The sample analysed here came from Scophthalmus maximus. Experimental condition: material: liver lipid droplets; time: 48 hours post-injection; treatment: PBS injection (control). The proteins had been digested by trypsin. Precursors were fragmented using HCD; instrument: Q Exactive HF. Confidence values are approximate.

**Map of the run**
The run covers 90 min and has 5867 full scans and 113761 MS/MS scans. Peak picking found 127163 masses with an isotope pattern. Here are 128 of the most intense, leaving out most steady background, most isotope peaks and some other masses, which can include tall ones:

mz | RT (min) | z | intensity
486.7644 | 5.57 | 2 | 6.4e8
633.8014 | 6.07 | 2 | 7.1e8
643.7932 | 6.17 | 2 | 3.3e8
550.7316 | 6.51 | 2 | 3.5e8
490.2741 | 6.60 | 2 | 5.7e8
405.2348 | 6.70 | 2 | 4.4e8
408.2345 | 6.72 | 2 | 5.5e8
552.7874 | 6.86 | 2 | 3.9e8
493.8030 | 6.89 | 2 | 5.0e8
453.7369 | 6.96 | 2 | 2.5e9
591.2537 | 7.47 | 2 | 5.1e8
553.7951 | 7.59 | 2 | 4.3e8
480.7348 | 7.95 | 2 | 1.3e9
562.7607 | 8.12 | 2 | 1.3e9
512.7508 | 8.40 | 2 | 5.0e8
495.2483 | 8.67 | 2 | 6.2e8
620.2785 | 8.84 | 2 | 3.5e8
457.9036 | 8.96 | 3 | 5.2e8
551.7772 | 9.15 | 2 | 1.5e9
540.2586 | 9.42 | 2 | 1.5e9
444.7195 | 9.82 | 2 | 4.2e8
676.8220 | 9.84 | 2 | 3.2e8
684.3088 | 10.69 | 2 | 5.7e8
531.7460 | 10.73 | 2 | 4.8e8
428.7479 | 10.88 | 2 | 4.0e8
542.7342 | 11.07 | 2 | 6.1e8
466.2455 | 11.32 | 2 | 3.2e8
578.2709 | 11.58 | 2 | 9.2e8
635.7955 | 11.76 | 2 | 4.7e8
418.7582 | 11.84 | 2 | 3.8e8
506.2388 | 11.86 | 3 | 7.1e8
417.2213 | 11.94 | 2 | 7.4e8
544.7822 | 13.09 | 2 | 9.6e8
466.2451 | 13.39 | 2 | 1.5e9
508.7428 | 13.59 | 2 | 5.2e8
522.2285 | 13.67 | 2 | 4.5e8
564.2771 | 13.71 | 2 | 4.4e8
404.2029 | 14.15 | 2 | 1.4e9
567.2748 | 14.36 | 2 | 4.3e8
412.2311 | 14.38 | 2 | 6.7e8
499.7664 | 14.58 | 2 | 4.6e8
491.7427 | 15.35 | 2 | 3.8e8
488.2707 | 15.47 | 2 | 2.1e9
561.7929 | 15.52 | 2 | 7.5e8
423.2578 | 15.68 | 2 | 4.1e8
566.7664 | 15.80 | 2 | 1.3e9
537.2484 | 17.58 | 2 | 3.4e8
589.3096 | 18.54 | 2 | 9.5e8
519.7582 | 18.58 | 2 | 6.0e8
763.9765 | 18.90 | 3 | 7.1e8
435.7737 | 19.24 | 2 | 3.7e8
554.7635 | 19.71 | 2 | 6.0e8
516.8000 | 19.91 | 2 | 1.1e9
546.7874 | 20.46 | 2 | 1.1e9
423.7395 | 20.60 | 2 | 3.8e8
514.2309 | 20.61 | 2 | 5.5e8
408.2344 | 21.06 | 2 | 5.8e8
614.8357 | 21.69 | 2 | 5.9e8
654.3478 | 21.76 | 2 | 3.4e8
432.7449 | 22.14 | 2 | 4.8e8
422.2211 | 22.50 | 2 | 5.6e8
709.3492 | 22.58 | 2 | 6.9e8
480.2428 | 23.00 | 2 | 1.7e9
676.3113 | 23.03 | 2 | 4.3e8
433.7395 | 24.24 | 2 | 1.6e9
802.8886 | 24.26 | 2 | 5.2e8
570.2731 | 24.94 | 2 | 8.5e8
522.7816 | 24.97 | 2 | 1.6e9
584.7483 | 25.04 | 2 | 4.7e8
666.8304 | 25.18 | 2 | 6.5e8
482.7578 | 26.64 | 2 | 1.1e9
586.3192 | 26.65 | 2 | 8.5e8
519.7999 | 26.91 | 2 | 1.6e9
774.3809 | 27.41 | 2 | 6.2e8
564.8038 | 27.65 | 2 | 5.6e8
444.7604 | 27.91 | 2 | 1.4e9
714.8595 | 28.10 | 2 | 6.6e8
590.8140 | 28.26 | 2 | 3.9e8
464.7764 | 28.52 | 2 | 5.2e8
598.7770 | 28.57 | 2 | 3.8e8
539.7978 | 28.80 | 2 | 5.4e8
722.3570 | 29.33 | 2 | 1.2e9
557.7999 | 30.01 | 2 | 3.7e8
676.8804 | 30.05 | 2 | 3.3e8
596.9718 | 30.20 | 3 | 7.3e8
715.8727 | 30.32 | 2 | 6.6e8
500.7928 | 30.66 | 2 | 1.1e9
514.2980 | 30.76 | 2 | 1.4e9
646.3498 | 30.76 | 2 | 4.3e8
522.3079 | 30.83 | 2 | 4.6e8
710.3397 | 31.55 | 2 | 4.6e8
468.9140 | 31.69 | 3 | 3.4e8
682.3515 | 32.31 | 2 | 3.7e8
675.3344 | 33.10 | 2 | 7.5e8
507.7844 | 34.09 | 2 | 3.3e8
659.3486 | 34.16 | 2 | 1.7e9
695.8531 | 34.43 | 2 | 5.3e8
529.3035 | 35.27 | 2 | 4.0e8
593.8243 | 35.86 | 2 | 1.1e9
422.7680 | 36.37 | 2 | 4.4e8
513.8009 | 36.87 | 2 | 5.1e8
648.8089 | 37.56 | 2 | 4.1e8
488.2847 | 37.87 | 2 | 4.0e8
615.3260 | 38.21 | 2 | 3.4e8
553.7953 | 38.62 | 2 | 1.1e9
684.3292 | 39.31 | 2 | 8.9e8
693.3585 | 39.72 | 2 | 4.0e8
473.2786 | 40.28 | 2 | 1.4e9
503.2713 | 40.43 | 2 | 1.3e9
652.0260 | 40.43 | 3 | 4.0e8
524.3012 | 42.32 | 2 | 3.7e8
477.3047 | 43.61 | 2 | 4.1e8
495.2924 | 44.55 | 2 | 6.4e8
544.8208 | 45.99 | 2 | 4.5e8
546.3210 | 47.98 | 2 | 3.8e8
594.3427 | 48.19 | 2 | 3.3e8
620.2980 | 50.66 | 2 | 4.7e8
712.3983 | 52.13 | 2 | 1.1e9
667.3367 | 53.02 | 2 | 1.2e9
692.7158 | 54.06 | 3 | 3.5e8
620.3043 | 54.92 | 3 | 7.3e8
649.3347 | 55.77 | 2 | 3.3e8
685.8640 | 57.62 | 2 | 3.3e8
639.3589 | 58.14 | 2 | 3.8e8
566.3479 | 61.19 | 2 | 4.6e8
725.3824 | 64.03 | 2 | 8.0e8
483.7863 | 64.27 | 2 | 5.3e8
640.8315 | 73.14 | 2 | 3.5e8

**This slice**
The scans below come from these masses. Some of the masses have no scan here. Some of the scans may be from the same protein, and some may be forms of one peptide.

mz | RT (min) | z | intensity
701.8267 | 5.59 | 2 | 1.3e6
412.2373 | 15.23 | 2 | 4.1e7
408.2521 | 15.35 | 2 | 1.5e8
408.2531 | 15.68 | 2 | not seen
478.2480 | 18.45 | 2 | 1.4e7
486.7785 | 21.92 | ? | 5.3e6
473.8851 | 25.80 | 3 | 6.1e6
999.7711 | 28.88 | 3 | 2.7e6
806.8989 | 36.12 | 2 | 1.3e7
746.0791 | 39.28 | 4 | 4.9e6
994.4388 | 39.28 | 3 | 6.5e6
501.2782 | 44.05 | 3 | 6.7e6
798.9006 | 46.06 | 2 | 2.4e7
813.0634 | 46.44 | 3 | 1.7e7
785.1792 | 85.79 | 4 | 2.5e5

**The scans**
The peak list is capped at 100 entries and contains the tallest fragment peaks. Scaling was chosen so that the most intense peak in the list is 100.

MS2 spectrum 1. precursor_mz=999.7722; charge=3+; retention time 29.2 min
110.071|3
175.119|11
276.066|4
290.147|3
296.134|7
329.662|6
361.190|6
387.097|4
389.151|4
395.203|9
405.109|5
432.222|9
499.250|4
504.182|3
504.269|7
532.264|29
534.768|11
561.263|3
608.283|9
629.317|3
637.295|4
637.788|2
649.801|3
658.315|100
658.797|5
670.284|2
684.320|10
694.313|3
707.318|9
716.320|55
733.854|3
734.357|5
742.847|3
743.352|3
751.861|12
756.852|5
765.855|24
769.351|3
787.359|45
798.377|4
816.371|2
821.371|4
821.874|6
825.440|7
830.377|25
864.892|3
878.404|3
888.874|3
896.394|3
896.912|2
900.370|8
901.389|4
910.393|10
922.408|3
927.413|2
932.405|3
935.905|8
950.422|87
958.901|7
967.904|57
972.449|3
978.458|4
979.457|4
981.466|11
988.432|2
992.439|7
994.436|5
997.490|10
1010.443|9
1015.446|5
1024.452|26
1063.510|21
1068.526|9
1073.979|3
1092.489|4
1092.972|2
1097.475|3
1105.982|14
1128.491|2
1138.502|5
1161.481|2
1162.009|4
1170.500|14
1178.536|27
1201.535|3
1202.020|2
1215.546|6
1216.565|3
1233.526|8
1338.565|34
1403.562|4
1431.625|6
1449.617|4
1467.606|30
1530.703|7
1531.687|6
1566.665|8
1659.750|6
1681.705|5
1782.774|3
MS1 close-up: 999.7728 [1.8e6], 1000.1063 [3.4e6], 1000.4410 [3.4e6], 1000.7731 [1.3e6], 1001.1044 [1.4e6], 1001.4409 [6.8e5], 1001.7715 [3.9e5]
Putative peptide: ASHVHPPVGDAM[+15.9949]TDVEC[+57.0215]DIYEPEAADR, 99%
Peak identities:
imm. H 110.071
y1 175.119
C[+57.0215]D internal 276.066
y2 290.147
b3 296.134
y6++ 329.662
EC[+57.0215]D-H2O internal 387.097
VEC[+57.0215] internal 389.151
b4 395.203
EC[+57.0215]D internal 405.109
y4 432.222
b10++ 499.250
a5 504.269
b5 532.264
b11++ 534.768
y5 561.263
b12++ 608.283
b6 629.317
b13-H2O++ 649.801
y6 658.315
b14-H2O++ 707.318
b14++ 716.320
b15-H2O++ 756.852
b15++ 765.855
y7-H2O 769.351
y7 787.359
b16-H2O++ 821.371
b16-H2O++ iso1 821.874
b8 825.440
b16++ 830.377
b17-H2O++ 901.389
b17++ 910.393
y8-H2O 932.405
y8 950.422
b18-H2O++ 958.901
b18++ 967.904
b10 997.490
b19-H2O++ 1015.446
b19++ 1024.452
y9 1063.510
b11 1068.526
b20++ 1105.982
b21++ 1170.500
y10 1178.536
y22-CH4SO++ 1201.535
b12 1215.546
y22++ 1233.526
y11 1338.565
b14 1431.625
y12 1467.606
b15 1530.703
y13 1566.665
b16 1659.750
y14 1681.705

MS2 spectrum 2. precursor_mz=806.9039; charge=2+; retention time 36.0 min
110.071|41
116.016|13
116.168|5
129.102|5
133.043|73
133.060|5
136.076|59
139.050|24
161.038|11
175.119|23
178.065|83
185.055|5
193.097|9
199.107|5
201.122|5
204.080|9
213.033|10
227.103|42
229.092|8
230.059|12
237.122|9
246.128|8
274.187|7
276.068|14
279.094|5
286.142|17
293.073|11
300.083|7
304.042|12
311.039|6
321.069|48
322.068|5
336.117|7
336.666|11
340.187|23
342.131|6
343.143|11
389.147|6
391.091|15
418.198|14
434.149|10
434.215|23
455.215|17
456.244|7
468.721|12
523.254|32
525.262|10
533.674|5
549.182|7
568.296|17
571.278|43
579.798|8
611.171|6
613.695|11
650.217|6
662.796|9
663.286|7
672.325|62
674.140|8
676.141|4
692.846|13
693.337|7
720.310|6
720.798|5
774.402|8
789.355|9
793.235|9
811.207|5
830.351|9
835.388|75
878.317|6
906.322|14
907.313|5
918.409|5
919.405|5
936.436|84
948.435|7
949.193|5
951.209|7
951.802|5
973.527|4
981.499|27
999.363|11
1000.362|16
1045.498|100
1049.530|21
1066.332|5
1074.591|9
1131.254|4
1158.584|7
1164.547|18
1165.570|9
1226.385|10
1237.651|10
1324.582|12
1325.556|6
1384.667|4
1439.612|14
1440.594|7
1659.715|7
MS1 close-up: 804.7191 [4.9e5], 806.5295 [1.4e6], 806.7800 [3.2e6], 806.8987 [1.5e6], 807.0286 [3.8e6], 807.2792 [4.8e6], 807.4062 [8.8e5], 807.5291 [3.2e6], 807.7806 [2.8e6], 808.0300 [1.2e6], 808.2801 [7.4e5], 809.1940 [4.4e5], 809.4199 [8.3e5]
Putative peptide: LDPEIPGEM[+15.9949]EPTIR, 90%
Peak identities:
y1 175.119
a2 201.122
b4 455.215
y9++ 523.254
b5 568.296
y10-NH3++ 571.278
y10++ 579.798
y12++ 692.846
y8 948.435
y9-CH4SO 981.499
y9 1045.498
y10 1158.584
y12 1384.667

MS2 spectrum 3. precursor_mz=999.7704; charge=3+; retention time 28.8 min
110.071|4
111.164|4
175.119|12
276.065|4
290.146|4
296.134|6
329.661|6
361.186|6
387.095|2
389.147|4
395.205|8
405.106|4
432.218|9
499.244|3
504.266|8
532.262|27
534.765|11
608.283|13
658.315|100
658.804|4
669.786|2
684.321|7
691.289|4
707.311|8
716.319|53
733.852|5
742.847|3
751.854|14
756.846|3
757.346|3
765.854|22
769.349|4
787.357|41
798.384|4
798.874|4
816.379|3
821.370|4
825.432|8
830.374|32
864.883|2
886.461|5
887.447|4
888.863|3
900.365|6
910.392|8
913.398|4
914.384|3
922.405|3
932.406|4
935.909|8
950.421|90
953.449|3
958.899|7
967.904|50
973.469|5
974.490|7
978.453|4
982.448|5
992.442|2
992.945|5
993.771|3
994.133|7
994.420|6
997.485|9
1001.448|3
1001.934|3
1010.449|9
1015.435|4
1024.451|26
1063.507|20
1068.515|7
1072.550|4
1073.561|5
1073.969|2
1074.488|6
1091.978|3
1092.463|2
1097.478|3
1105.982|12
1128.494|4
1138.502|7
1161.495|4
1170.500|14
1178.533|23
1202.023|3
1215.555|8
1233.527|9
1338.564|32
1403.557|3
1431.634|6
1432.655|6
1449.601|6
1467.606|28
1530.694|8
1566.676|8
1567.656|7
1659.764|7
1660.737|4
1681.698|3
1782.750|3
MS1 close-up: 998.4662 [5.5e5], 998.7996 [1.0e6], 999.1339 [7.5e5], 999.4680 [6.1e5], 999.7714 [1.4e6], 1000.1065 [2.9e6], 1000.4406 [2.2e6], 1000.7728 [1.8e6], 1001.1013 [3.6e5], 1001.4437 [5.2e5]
The same precursor as scan 1 and at about the same time. Recurring here: scan 1's y8, y9, y10, y11, y12, y13, y14 and y22++.
Putative peptide: ASHVHPPVGDAM[+15.9949]TDVEC[+57.0215]DIYEPEAADR, 99%
Peak identities:
imm. H 110.071
y1 175.119
C[+57.0215]D internal 276.065
y2 290.146
b3 296.134
y6++ 329.661
y3 361.186
EC[+57.0215]D-H2O internal 387.095
VEC[+57.0215] internal 389.147
b4 395.205
EC[+57.0215]D internal 405.106
y4 432.218
b10++ 499.244
a5 504.266
b5 532.262
b11++ 534.765
b12++ 608.283
y6 658.315
b13++ 658.804
y11++ 669.786
b14-H2O++ 707.311
b14++ 716.319
b15-H2O++ 756.846
b15-H2O++ iso1 757.346
b15++ 765.854
y7-H2O 769.349
y7 787.357
b16-H2O++ 821.370
b8 825.432
b16++ 830.374
b17++ 910.392
y8-H2O 932.406
y8 950.421
b18-H2O++ 958.899
b18++ 967.904
precursor-H2O+++ 993.771
b10 997.485
b19-H2O++ 1015.435
b19++ 1024.451
y9 1063.507
b11 1068.515
b20++ 1105.982
y10-NH3 1161.495
b21++ 1170.500
y10 1178.533
b12 1215.555
y22++ 1233.527
y11 1338.564
b14 1431.634
y12-H2O 1449.601
y12 1467.606
b15 1530.694
y13 1566.676
y14 1681.698
y15 1782.750

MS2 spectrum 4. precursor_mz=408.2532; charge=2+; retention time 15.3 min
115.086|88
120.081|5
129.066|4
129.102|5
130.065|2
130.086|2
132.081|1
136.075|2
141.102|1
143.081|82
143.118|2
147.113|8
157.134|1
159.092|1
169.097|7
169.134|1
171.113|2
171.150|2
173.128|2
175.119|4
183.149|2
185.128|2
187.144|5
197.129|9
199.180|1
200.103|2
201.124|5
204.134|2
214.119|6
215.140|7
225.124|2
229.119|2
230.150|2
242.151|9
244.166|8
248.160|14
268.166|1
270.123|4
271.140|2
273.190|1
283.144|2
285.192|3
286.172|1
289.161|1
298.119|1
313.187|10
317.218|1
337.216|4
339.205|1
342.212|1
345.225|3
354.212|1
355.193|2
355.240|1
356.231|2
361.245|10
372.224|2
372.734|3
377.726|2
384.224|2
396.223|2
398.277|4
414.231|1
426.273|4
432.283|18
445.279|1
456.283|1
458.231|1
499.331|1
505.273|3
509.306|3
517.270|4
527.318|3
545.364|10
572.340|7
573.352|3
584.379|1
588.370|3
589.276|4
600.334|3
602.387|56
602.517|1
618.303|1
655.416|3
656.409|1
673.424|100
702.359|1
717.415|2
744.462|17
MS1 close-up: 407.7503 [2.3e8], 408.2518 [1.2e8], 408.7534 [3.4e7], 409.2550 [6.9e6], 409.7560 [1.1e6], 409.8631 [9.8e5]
Putative peptide: AAAGLALTK, 99%
Peak identities:
a2 115.086
AG internal 129.066
y1-H2O 129.102
y1-NH3 130.086
b2 143.081
GL-CO internal 143.118
y1 147.113
LA-CO internal 157.134
GL internal 171.113
LA internal 185.128
LT-CO internal 187.144
LT-H2O internal 197.129
AAG internal 200.103
b3 214.119
LT internal 215.140
y2-H2O 230.150
AGL internal 242.151
y2 248.160
b4 271.140
y5++ 273.190
AAGL internal 313.187
y7++ 337.216
a5 356.231
y3 361.245
y8++ 372.734
b5 384.224
y4 432.283
y5 545.364
y6-H2O 584.379
y6 602.387
y7-H2O 655.416
y7 673.424
y8 744.462

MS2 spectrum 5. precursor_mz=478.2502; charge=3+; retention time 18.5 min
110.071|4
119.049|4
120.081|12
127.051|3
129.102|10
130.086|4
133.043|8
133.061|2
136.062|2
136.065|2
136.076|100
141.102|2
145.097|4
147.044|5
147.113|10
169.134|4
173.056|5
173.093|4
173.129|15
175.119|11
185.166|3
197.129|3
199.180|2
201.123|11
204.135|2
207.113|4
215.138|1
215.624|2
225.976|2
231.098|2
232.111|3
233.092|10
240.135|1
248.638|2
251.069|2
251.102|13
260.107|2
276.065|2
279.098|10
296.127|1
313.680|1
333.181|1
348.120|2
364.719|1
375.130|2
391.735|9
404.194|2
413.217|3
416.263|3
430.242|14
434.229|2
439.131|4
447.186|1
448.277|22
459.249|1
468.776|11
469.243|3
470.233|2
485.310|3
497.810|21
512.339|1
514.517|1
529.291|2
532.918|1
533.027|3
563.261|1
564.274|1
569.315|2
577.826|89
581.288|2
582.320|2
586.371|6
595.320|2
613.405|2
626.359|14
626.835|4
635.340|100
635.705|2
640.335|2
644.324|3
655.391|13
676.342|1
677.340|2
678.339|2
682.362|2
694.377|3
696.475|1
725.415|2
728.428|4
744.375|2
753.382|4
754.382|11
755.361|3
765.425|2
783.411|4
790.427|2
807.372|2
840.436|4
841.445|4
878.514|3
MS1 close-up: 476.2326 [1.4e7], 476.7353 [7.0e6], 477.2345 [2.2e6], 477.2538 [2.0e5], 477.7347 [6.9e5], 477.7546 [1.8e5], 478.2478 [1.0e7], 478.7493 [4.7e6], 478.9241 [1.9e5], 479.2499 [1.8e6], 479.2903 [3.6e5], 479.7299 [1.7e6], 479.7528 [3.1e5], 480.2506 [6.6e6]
Putative peptide: YDC[+57.0215]VIRPVPSAR, 99%
Peak identities:
imm. C(cam) 133.043
imm. Y 136.076
PV-CO internal 169.134
y1 175.119
PV internal 197.129
y4-NH3++ 207.113
y4++ 215.624
C[+57.0215]V-CO internal 232.111
a2 251.102
C[+57.0215]V internal 260.107
DC[+57.0215] internal 276.065
b2 279.098
y6++ 313.680
y7++ 391.735
b6++ 404.194
y4-NH3 413.217
y4 430.242
b3 439.131
y8++ 448.277
y9++ 497.810
C[+57.0215]VIR internal 529.291
y10-NH3++ 569.315
y10++ 577.826
y6 626.359
y11++ 635.340
y8-NH3 878.514

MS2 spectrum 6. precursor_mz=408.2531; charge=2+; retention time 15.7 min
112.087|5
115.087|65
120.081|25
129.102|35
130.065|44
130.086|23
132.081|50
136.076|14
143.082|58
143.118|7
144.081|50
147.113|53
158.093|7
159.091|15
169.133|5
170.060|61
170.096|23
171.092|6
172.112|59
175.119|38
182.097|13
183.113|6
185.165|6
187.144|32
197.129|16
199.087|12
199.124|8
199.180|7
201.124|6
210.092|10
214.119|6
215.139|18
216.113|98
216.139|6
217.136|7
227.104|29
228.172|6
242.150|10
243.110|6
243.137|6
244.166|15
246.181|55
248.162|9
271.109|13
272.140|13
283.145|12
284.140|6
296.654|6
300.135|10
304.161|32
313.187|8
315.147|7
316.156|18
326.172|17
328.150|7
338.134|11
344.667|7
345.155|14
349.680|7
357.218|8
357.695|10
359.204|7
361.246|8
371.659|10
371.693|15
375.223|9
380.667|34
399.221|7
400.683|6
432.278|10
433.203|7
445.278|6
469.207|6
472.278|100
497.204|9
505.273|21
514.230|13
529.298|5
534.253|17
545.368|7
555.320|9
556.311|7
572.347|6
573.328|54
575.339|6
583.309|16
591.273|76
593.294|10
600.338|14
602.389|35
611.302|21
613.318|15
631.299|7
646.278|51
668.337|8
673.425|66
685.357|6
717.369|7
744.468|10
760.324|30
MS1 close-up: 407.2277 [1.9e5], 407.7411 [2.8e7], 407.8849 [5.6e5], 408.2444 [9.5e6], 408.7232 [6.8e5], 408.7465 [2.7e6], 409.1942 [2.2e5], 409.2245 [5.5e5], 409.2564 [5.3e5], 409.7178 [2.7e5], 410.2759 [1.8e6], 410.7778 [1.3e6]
The same precursor as scan 4 and at about the same time. The peaks in common include scan 4's y1, y2, y3, y4, y5, y6, y7 and y8.
Putative peptide: AAAGLALTK, 99%
Peak identities:
a2 115.087
y1-H2O 129.102
y1-NH3 130.086
b2 143.082
y1 147.113
b3 214.119
y2 248.162
y3 361.246
y4 432.278
y5 545.368
y6 602.389
y7 673.425
y8 744.468

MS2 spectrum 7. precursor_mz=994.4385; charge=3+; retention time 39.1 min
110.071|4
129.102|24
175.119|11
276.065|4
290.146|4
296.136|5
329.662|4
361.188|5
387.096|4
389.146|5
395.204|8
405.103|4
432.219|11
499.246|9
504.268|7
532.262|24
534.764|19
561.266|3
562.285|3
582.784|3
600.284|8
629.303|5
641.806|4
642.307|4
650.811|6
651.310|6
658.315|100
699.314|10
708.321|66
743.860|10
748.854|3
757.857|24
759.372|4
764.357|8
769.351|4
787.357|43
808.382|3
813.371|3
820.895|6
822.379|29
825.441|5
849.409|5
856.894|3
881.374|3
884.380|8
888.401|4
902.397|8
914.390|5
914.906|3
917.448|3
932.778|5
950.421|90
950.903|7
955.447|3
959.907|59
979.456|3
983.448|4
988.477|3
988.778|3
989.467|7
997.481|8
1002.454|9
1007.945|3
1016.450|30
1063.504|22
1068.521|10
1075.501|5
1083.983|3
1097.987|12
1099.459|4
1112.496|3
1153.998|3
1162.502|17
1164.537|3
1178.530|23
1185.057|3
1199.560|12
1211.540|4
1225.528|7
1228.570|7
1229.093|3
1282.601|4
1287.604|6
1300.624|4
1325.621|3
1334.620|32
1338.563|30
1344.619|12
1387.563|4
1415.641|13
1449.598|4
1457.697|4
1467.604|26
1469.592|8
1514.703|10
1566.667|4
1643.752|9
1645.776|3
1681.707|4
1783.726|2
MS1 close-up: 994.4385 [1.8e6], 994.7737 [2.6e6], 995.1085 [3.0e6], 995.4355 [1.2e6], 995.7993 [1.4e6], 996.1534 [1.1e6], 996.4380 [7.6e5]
Against scan 3, the neutral mass is about 16.00 Da lighter. The peaks in common include that scan's y7, y8, y9, y10, y11, y12, y13 and y14. Shifted by that mass, divided by the ion's charge: scan 3's b12 to 1199.560, b12++ to 600.284, b13++ to 650.811, b14 to 1415.641, b14++ to 708.321.
Putative peptide: ASHVHPPVGDAMTDVEC[+57.0215]DIYEPEAADR, 99%
Peak identities:
imm. H 110.071
y1 175.119
C[+57.0215]D internal 276.065
y2 290.146
b3 296.136
y6++ 329.662
VEC[+57.0215] internal 389.146
b4 395.204
y4 432.219
b10++ 499.246
a5 504.268
b5 532.262
b11++ 534.764
y5 561.266
b12++ 600.284
b13-H2O++ 641.806
b13-H2O++ iso1 642.307
b13++ 650.811
b13++ iso1 651.310
y6 658.315
b14-H2O++ 699.314
b14++ 708.321
b15-H2O++ 748.854
b15++ 757.857
y7-H2O 769.351
y7 787.357
b16-H2O++ 813.371
b16++ 822.379
b8 825.441
b17++ 902.397
y8 950.421
b18-H2O++ 950.903
b18++ 959.907
b10 997.481
b19++ 1016.450
y9 1063.504
b11 1068.521
b20++ 1097.987
b21++ 1162.502
y10 1178.530
b12 1199.560
y22++ 1225.528
b13-H2O 1282.601
b13 1300.624
y11 1338.563
b14 1415.641
y12-H2O 1449.598
y12 1467.604
b15 1514.703
y13 1566.667
b16 1643.752
y14 1681.707

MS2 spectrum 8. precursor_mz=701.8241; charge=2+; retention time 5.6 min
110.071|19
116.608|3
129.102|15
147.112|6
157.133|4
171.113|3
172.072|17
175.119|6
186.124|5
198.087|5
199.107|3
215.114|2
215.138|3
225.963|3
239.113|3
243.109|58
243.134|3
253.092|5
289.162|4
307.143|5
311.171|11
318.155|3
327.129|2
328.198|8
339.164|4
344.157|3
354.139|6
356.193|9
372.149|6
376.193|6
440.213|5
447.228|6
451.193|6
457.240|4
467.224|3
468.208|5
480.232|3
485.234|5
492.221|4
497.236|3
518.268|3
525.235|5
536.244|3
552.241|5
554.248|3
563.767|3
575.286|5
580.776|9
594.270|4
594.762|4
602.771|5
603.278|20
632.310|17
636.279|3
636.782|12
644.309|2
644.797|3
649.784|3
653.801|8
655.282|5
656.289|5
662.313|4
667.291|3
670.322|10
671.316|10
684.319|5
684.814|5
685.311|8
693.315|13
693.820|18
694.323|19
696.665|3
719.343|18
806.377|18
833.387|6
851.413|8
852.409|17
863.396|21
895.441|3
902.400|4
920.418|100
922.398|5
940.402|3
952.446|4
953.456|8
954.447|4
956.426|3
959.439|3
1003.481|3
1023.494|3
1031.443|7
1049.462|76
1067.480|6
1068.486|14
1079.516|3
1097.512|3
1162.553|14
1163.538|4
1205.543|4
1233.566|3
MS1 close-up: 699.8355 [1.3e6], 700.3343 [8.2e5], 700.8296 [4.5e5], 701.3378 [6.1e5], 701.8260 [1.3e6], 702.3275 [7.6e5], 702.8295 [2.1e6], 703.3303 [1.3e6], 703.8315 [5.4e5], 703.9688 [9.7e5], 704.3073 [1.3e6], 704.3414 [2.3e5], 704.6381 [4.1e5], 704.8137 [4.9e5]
Putative peptide: PTHDTPVYGQC[+57.0215]K, 99%
Peak identities:
imm. H 110.071
y1-H2O 129.102
y1 147.112
a2 171.113
b2 199.107
y2 307.143
b3-H2O 318.155
THD internal 354.139
b4 451.193
y4 492.221
y9-H2O++ 525.235
b5 552.241
y10++ 602.771
y5 655.282
precursor-NH3++ 693.315
precursor-NH3++ iso1 693.820
precursor-NH3++ iso2 694.323
y7 851.413
y8 952.446
y9-H2O 1049.462
y9 1067.480

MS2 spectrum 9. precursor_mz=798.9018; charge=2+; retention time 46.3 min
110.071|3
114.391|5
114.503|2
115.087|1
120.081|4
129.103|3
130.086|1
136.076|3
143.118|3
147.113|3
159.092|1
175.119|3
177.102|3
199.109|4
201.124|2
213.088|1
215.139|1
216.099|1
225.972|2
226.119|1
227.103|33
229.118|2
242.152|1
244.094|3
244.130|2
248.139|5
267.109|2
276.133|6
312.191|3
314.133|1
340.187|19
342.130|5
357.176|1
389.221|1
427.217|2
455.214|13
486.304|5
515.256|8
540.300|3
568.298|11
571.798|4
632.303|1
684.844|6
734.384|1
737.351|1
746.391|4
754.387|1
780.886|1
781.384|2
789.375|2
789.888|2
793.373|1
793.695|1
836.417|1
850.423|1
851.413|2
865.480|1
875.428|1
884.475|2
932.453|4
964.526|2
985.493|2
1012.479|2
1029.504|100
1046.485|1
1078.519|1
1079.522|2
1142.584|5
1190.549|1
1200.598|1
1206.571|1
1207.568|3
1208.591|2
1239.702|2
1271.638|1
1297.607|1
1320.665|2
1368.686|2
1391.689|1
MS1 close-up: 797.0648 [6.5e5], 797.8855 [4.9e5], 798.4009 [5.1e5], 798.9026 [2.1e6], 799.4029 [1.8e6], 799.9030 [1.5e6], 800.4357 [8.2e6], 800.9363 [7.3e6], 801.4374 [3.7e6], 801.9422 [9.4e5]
Relative to scan 2, the neutral mass is about 16.00 Da lighter. Recurring here: scan 2's b4, b5 and y1. Shifted by that mass, divided by the ion's charge: that scan's y9 to 1029.504, y9++ to 515.256, y10 to 1142.584, y10++ to 571.798, y12 to 1368.686.
Putative peptide: LDPEIPGEMEPTIR, 99%
Peak identities:
y1 175.119
PT internal 199.109
a2 201.124
DP internal 213.088
TI internal 215.139
PE internal 227.103
b2 229.118
PTI internal 312.191
PEI internal 340.187
DPE internal 342.130
a4 427.217
b4 455.214
y4 486.304
y9++ 515.256
a5 540.300
b5 568.298
y10++ 571.798
y12++ 684.844
y6 746.391
b8 851.413
y7 875.428
y8 932.453
y9-NH3 1012.479
y9 1029.504
y10 1142.584
b11-H2O 1190.549
y11 1271.638
y12 1368.686

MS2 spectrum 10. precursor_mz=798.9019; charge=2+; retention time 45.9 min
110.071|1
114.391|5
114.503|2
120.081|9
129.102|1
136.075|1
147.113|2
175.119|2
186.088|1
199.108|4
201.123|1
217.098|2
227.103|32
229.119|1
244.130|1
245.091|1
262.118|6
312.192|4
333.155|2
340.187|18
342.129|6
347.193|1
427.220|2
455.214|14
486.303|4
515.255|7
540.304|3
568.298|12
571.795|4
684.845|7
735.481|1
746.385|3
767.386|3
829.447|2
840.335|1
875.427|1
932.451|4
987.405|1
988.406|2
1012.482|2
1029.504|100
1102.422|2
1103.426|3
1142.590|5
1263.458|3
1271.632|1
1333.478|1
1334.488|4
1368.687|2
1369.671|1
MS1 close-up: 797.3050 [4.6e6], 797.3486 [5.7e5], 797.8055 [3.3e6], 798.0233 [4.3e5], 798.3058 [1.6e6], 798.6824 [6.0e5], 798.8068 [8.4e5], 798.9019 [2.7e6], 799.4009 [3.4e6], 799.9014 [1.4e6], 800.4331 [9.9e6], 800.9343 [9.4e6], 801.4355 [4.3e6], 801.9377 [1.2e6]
The same precursor as scan 9 and at about the same time. Recurring here: scan 9's y8, y9, y9++, y10, y10++, y11, y12 and y12++.
Putative peptide: LDPEIPGEMEPTIR, 99%
Peak identities:
y1 175.119
PT internal 199.108
a2 201.123
PE internal 227.103
b2 229.119
PTI internal 312.192
PEI internal 340.187
DPE internal 342.129
a4 427.220
b4 455.214
y4 486.303
y9++ 515.255
a5 540.304
b5 568.298
y10++ 571.795
y12++ 684.845
y6 746.385
y7 875.427
y8 932.451
y9-NH3 1012.482
y9 1029.504
y10 1142.590
y11 1271.632
y12 1368.687

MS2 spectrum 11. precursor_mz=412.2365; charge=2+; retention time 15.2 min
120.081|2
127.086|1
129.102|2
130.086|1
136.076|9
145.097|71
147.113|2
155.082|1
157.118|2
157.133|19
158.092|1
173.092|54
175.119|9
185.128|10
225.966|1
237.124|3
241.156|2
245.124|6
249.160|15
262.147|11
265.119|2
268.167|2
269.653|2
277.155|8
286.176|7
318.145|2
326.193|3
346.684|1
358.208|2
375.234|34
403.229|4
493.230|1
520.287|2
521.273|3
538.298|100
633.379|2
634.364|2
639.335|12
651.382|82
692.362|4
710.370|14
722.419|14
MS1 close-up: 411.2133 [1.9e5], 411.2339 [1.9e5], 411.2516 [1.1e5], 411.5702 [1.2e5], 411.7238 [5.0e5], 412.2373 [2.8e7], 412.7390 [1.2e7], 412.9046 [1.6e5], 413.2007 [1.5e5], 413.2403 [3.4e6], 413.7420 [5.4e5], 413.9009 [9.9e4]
Putative peptide: TAIYISR, 99%
Peak identities:
imm. Y 136.076
a2 145.097
b2-H2O 155.082
AI-CO internal 157.133
y1-NH3 158.092
b2 173.092
y1 175.119
AI internal 185.128
y2-NH3 245.124
IY-CO internal 249.160
b3-H2O 268.167
y4++ 269.653
IY internal 277.155
b3 286.176
y5++ 326.193
y3-NH3 358.208
y3 375.234
precursor-H2O++ 403.229
y4-H2O 520.287
y4-NH3 521.273
y4 538.298
y5 651.382
y6 722.419

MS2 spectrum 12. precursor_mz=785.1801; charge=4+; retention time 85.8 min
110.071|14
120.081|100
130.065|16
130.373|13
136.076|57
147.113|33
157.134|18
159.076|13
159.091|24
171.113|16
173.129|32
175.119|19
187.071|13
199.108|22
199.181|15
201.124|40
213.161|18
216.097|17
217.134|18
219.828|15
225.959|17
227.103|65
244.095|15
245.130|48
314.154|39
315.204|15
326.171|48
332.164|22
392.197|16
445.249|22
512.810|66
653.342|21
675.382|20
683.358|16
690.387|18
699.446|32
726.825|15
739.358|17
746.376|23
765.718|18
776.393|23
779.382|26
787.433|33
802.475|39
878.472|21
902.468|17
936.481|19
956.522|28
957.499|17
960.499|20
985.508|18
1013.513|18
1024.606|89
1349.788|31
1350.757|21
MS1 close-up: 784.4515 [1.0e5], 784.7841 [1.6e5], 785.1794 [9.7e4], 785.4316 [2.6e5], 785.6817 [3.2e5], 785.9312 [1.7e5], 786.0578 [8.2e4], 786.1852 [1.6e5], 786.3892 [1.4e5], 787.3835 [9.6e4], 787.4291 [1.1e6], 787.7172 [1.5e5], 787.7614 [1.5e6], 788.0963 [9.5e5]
Putative peptide: VTMLPTVDQPTTLPFFPEVPEVAVTLPAK, 90%
Peak identities:
imm. F 120.081
y1 147.113
a2 173.129
b2 201.124
b3-H2O 314.154
y3 315.204
PEV internal 326.171
b3 332.164
PFF internal 392.197
b4 445.249
y10++ 512.810
y13++ 675.382
y7 699.446
b9 985.508
y10 1024.606
y13 1349.788

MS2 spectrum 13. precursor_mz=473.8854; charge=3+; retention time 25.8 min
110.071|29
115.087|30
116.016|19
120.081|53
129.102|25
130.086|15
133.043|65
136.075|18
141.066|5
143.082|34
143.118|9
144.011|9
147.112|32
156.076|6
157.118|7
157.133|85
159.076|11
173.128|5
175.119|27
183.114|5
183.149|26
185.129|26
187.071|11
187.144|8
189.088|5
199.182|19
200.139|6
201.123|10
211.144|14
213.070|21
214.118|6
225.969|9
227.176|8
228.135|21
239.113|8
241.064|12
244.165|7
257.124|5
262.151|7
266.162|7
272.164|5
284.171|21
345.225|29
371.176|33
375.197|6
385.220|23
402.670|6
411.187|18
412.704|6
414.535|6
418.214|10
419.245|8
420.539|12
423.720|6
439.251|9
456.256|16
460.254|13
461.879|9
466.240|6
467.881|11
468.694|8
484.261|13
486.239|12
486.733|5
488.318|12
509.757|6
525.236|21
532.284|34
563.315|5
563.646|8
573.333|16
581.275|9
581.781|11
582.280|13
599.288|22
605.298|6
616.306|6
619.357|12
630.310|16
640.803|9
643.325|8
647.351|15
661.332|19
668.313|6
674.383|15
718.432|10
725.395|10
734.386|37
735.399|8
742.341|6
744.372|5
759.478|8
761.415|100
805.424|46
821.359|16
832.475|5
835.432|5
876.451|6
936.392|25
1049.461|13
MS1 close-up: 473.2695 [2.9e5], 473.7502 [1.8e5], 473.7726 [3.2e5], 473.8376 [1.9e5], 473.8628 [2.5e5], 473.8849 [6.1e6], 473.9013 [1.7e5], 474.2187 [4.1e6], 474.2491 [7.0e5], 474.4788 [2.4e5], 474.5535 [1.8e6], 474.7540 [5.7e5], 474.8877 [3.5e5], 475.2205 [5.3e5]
Putative peptide: C[+57.0215]PLLDC[+57.0215]EFTHK, 99%
Peak identities:
imm. H 110.071
imm. F 120.081
y1-H2O 129.102
y1-NH3 130.086
a1 133.043
y1 147.112
y2-H2O 266.162
y2 284.171
b3 371.176
y3 385.220
y6-NH3++ 402.670
y6++ 411.187
y10+++ 420.539
b4-H2O 466.240
precursor-H2O+++ 467.881
y7++ 468.694
b4 484.261
y8++ 525.236
y4 532.284
b5-H2O 581.275
y9++ 581.781
y9++ iso1 582.280
b5 599.288
y10++ 630.310
y5-H2O 643.325
y5 661.332
y6 821.359
y7 936.392
y8 1049.461
Probably mixed in: AAASDLLMR/2 at m/z 474.25, with b2 143.082, y1 175.119, b3 214.118, y3 419.245, y5 647.351, y6 734.386, y7 805.424

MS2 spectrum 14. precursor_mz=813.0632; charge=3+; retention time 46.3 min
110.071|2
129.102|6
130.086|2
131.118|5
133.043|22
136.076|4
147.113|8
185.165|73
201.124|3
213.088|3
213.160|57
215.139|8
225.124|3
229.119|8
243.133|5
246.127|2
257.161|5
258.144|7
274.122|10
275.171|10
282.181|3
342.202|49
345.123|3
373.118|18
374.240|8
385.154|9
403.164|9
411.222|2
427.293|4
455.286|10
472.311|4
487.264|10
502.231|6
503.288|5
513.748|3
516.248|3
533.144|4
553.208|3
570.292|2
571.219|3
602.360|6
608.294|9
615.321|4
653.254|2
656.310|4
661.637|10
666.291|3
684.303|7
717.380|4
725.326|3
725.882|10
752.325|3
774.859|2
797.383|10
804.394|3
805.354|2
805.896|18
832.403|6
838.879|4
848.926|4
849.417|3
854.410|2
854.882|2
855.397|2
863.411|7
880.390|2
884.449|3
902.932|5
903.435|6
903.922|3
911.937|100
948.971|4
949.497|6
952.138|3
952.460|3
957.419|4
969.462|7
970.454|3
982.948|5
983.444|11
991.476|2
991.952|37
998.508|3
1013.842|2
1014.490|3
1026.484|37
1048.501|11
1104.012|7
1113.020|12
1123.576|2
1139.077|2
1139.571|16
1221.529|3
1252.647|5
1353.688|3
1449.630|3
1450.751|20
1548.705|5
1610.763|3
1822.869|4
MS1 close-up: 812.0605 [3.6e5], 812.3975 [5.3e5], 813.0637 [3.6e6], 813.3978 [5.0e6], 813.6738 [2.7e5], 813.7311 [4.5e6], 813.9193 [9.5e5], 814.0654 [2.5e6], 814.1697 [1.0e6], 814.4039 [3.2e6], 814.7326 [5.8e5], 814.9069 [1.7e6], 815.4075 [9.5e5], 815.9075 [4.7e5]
Putative peptide: LVELC[+57.0215]PDC[+57.0215]PTLIGHDDVEVQK, 99%
Peak identities:
imm. H 110.071
y1-H2O 129.102
y1-NH3 130.086
imm. C(cam) 133.043
y1 147.113
a2 185.165
VE-CO internal 201.124
PD internal 213.088
b2 213.160
TL internal 215.139
EL-H2O internal 225.124
VE internal 229.119
EL internal 243.133
LC[+57.0215]-CO internal 246.127
y2-H2O 257.161
y2-NH3 258.144
LC[+57.0215] internal 274.122
y2 275.171
b3 342.202
C[+57.0215]PD internal 373.118
y3 374.240
ELC[+57.0215]-H2O internal 385.154
ELC[+57.0215] internal 403.164
a4 427.293
b4 455.286
VELC[+57.0215] internal 502.231
y4 503.288
y9++ 513.748
C[+57.0215]PDC[+57.0215] internal 533.144
y10++ 570.292
PDC[+57.0215]PT internal 571.219
b5 615.321
PDC[+57.0215]PTL internal 684.303
y6 717.380
y13++ 725.882
y14-NH3++ 797.383
y14++ 805.896
y7 832.403
y15-H2O++ 854.410
y15++ 863.411
y16-H2O++ 902.932
y16-NH3++ 903.435
y16++ 911.937
y8 969.462
y17-H2O++ 982.948
y17-NH3++ 983.444
y17++ 991.952
y9 1026.484
y18++ 1048.501
y19-H2O++ 1104.012
y19++ 1113.020
y10 1139.571
y11 1252.647
y12 1353.688
y13 1450.751
y16 1822.869

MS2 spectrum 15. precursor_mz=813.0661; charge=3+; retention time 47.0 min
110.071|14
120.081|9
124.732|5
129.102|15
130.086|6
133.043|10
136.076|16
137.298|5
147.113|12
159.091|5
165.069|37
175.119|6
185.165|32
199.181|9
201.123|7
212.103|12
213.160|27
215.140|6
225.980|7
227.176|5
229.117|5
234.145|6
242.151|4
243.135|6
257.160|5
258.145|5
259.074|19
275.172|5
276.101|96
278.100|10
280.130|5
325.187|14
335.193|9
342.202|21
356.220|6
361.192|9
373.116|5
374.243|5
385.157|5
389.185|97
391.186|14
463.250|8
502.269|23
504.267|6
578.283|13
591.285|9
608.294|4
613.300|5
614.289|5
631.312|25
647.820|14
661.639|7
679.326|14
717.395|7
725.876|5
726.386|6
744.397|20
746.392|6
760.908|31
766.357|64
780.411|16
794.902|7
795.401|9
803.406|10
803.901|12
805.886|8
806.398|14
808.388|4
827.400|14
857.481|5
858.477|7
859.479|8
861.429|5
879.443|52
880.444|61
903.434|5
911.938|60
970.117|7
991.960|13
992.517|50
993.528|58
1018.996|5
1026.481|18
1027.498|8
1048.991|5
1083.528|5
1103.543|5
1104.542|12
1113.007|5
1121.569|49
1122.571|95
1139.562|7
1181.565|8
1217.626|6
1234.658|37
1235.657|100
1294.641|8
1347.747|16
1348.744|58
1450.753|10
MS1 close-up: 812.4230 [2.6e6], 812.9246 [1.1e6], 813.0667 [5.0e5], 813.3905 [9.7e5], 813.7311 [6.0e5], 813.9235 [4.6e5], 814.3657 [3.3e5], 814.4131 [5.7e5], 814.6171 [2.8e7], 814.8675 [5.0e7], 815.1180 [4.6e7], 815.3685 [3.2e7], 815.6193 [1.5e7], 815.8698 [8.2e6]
Same precursor as scan 14. Recurring here: scan 14's y9, y10, y13, y13++, y14++, y16++, y17++ and y19++.
Putative peptide: LVELC[+57.0215]PDC[+57.0215]PTLIGHDDVEVQK, 99%
Peak identities:
imm. H 110.071
y1-H2O 129.102
y1-NH3 130.086
imm. C(cam) 133.043
y1 147.113
a2 185.165
b2 213.160
y4-H2O++ 243.135
y2-H2O 257.160
y2-NH3 258.145
y2 275.172
b3 342.202
C[+57.0215]PD internal 373.116
y3 374.243
y13++ 725.876
b14++ 803.406
b14++ iso1 803.901
y14++ 805.886
b7 827.400
y16-NH3++ 903.434
y16++ 911.938
y17++ 991.960
y9 1026.481
y19++ 1113.007
y10-H2O 1121.569
y10 1139.562
y11-H2O 1234.658
y13 1450.753
Probably mixed in: M[+15.9949]QLLEIISTDQTSK/2 at m/z 811.92, with y2 234.145, b2 276.101, y3 335.193, b3 389.185, y4 463.250, b4 502.269, y5 578.283, b5 631.312, y6 679.326, b6 744.397, y7 766.357, b7 857.481, y8 879.443, y12 1347.747

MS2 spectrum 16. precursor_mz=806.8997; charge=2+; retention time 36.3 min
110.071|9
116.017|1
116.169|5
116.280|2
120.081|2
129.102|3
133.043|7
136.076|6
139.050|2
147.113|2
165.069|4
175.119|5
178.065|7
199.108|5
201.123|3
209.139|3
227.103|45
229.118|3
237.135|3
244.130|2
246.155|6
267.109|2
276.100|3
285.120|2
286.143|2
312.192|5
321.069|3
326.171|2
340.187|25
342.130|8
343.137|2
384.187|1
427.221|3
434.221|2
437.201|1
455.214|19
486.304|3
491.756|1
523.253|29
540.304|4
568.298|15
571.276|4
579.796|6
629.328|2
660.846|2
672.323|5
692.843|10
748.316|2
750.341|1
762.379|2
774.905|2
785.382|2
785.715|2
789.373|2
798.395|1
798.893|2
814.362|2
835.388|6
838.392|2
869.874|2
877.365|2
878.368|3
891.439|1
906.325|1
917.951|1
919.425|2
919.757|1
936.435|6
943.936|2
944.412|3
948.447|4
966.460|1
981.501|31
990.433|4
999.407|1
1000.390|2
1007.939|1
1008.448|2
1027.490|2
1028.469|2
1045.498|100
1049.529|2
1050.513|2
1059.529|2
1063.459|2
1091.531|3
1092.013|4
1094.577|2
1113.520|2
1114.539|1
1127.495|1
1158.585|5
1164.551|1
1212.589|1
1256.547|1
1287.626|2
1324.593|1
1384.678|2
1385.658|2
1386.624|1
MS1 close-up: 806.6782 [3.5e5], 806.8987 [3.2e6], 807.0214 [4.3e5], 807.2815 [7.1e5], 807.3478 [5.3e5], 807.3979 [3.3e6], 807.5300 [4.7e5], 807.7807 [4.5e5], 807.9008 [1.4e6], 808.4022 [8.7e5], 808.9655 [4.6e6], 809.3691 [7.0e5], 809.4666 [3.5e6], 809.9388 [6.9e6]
The same precursor as scan 2 and at about the same time. Recurring here: scan 2's y1, y8, y9, y9++, y10, y10++, y12 and y12++.
Putative peptide: LDPEIPGEM[+15.9949]EPTIR, 99%
Peak identities:
y1 175.119
PT internal 199.108
a2 201.123
PE internal 227.103
b2 229.118
PTI internal 312.192
b3 326.171
PEI internal 340.187
DPE internal 342.130
a4 427.221
b4-H2O 437.201
b4 455.214
y4 486.304
y9++ 523.253
a5 540.304
b5 568.298
y10++ 579.796
y12-CH4SO++ 660.846
y12++ 692.843
y6 762.379
y8 948.447
y9-CH4SO 981.501
y9-H2O 1027.490
y9-NH3 1028.469
y9 1045.498
b10 1127.495
y10 1158.585
y11 1287.626
y12 1384.678

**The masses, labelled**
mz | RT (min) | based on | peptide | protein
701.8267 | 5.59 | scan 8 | PTHDTPVYGQC[+57.0215]K | Cystatin fetuin-B-type domain-containing protein (A0A6A4TFV0)
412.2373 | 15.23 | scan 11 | TAIYISR | Cystatin fetuin-B-type domain-containing protein (A0A6A4TFV0)
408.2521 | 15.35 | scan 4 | AAAGLALTK | Cystatin fetuin-B-type domain-containing protein (A0A6A4TFV0)
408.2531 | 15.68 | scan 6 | AAAGLALTK | Cystatin fetuin-B-type domain-containing protein (A0A6A4TFV0)
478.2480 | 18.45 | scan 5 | YDC[+57.0215]VIRPVPSAR | Cystatin fetuin-B-type domain-containing protein (A0A6A4TFV0)
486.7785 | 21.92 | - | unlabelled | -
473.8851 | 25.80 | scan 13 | C[+57.0215]PLLDC[+57.0215]EFTHK | Cystatin fetuin-B-type domain-containing protein (A0A6A4TFV0)
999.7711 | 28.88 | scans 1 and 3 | ASHVHPPVGDAM[+15.9949]TDVEC[+57.0215]DIYEPEAADR | Cystatin fetuin-B-type domain-containing protein (A0A6A4TFV0)
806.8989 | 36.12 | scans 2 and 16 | LDPEIPGEM[+15.9949]EPTIR | Cystatin fetuin-B-type domain-containing protein (A0A6A4TFV0)
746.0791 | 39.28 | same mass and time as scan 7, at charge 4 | ASHVHPPVGDAMTDVEC[+57.0215]DIYEPEAADR | Cystatin fetuin-B-type domain-containing protein (A0A6A4TFV0)
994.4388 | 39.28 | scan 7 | ASHVHPPVGDAMTDVEC[+57.0215]DIYEPEAADR | Cystatin fetuin-B-type domain-containing protein (A0A6A4TFV0)
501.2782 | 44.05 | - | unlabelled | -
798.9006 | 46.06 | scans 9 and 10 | LDPEIPGEMEPTIR | Cystatin fetuin-B-type domain-containing protein (A0A6A4TFV0)
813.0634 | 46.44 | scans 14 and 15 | LVELC[+57.0215]PDC[+57.0215]PTLIGHDDVEVQK | Cystatin fetuin-B-type domain-containing protein (A0A6A4TFV0)
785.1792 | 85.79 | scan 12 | VTMLPTVDQPTTLPFFPEVPEVAVTLPAK | Cystatin fetuin-B-type domain-containing protein (A0A6A4TFV0)

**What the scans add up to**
- Scans 1, 2, 3, 4, 5, 6, 7, 8, 9, 10, 11, 12, 13, 14, 15 and 16: 9 peptides of Cystatin fetuin-B-type domain-containing protein (F2P81_005273, A0A6A4TFV0). These scans cover residues 182-190, 247-265, 275-307, 367-377, 382-408 and 583-625 of its 660 residues.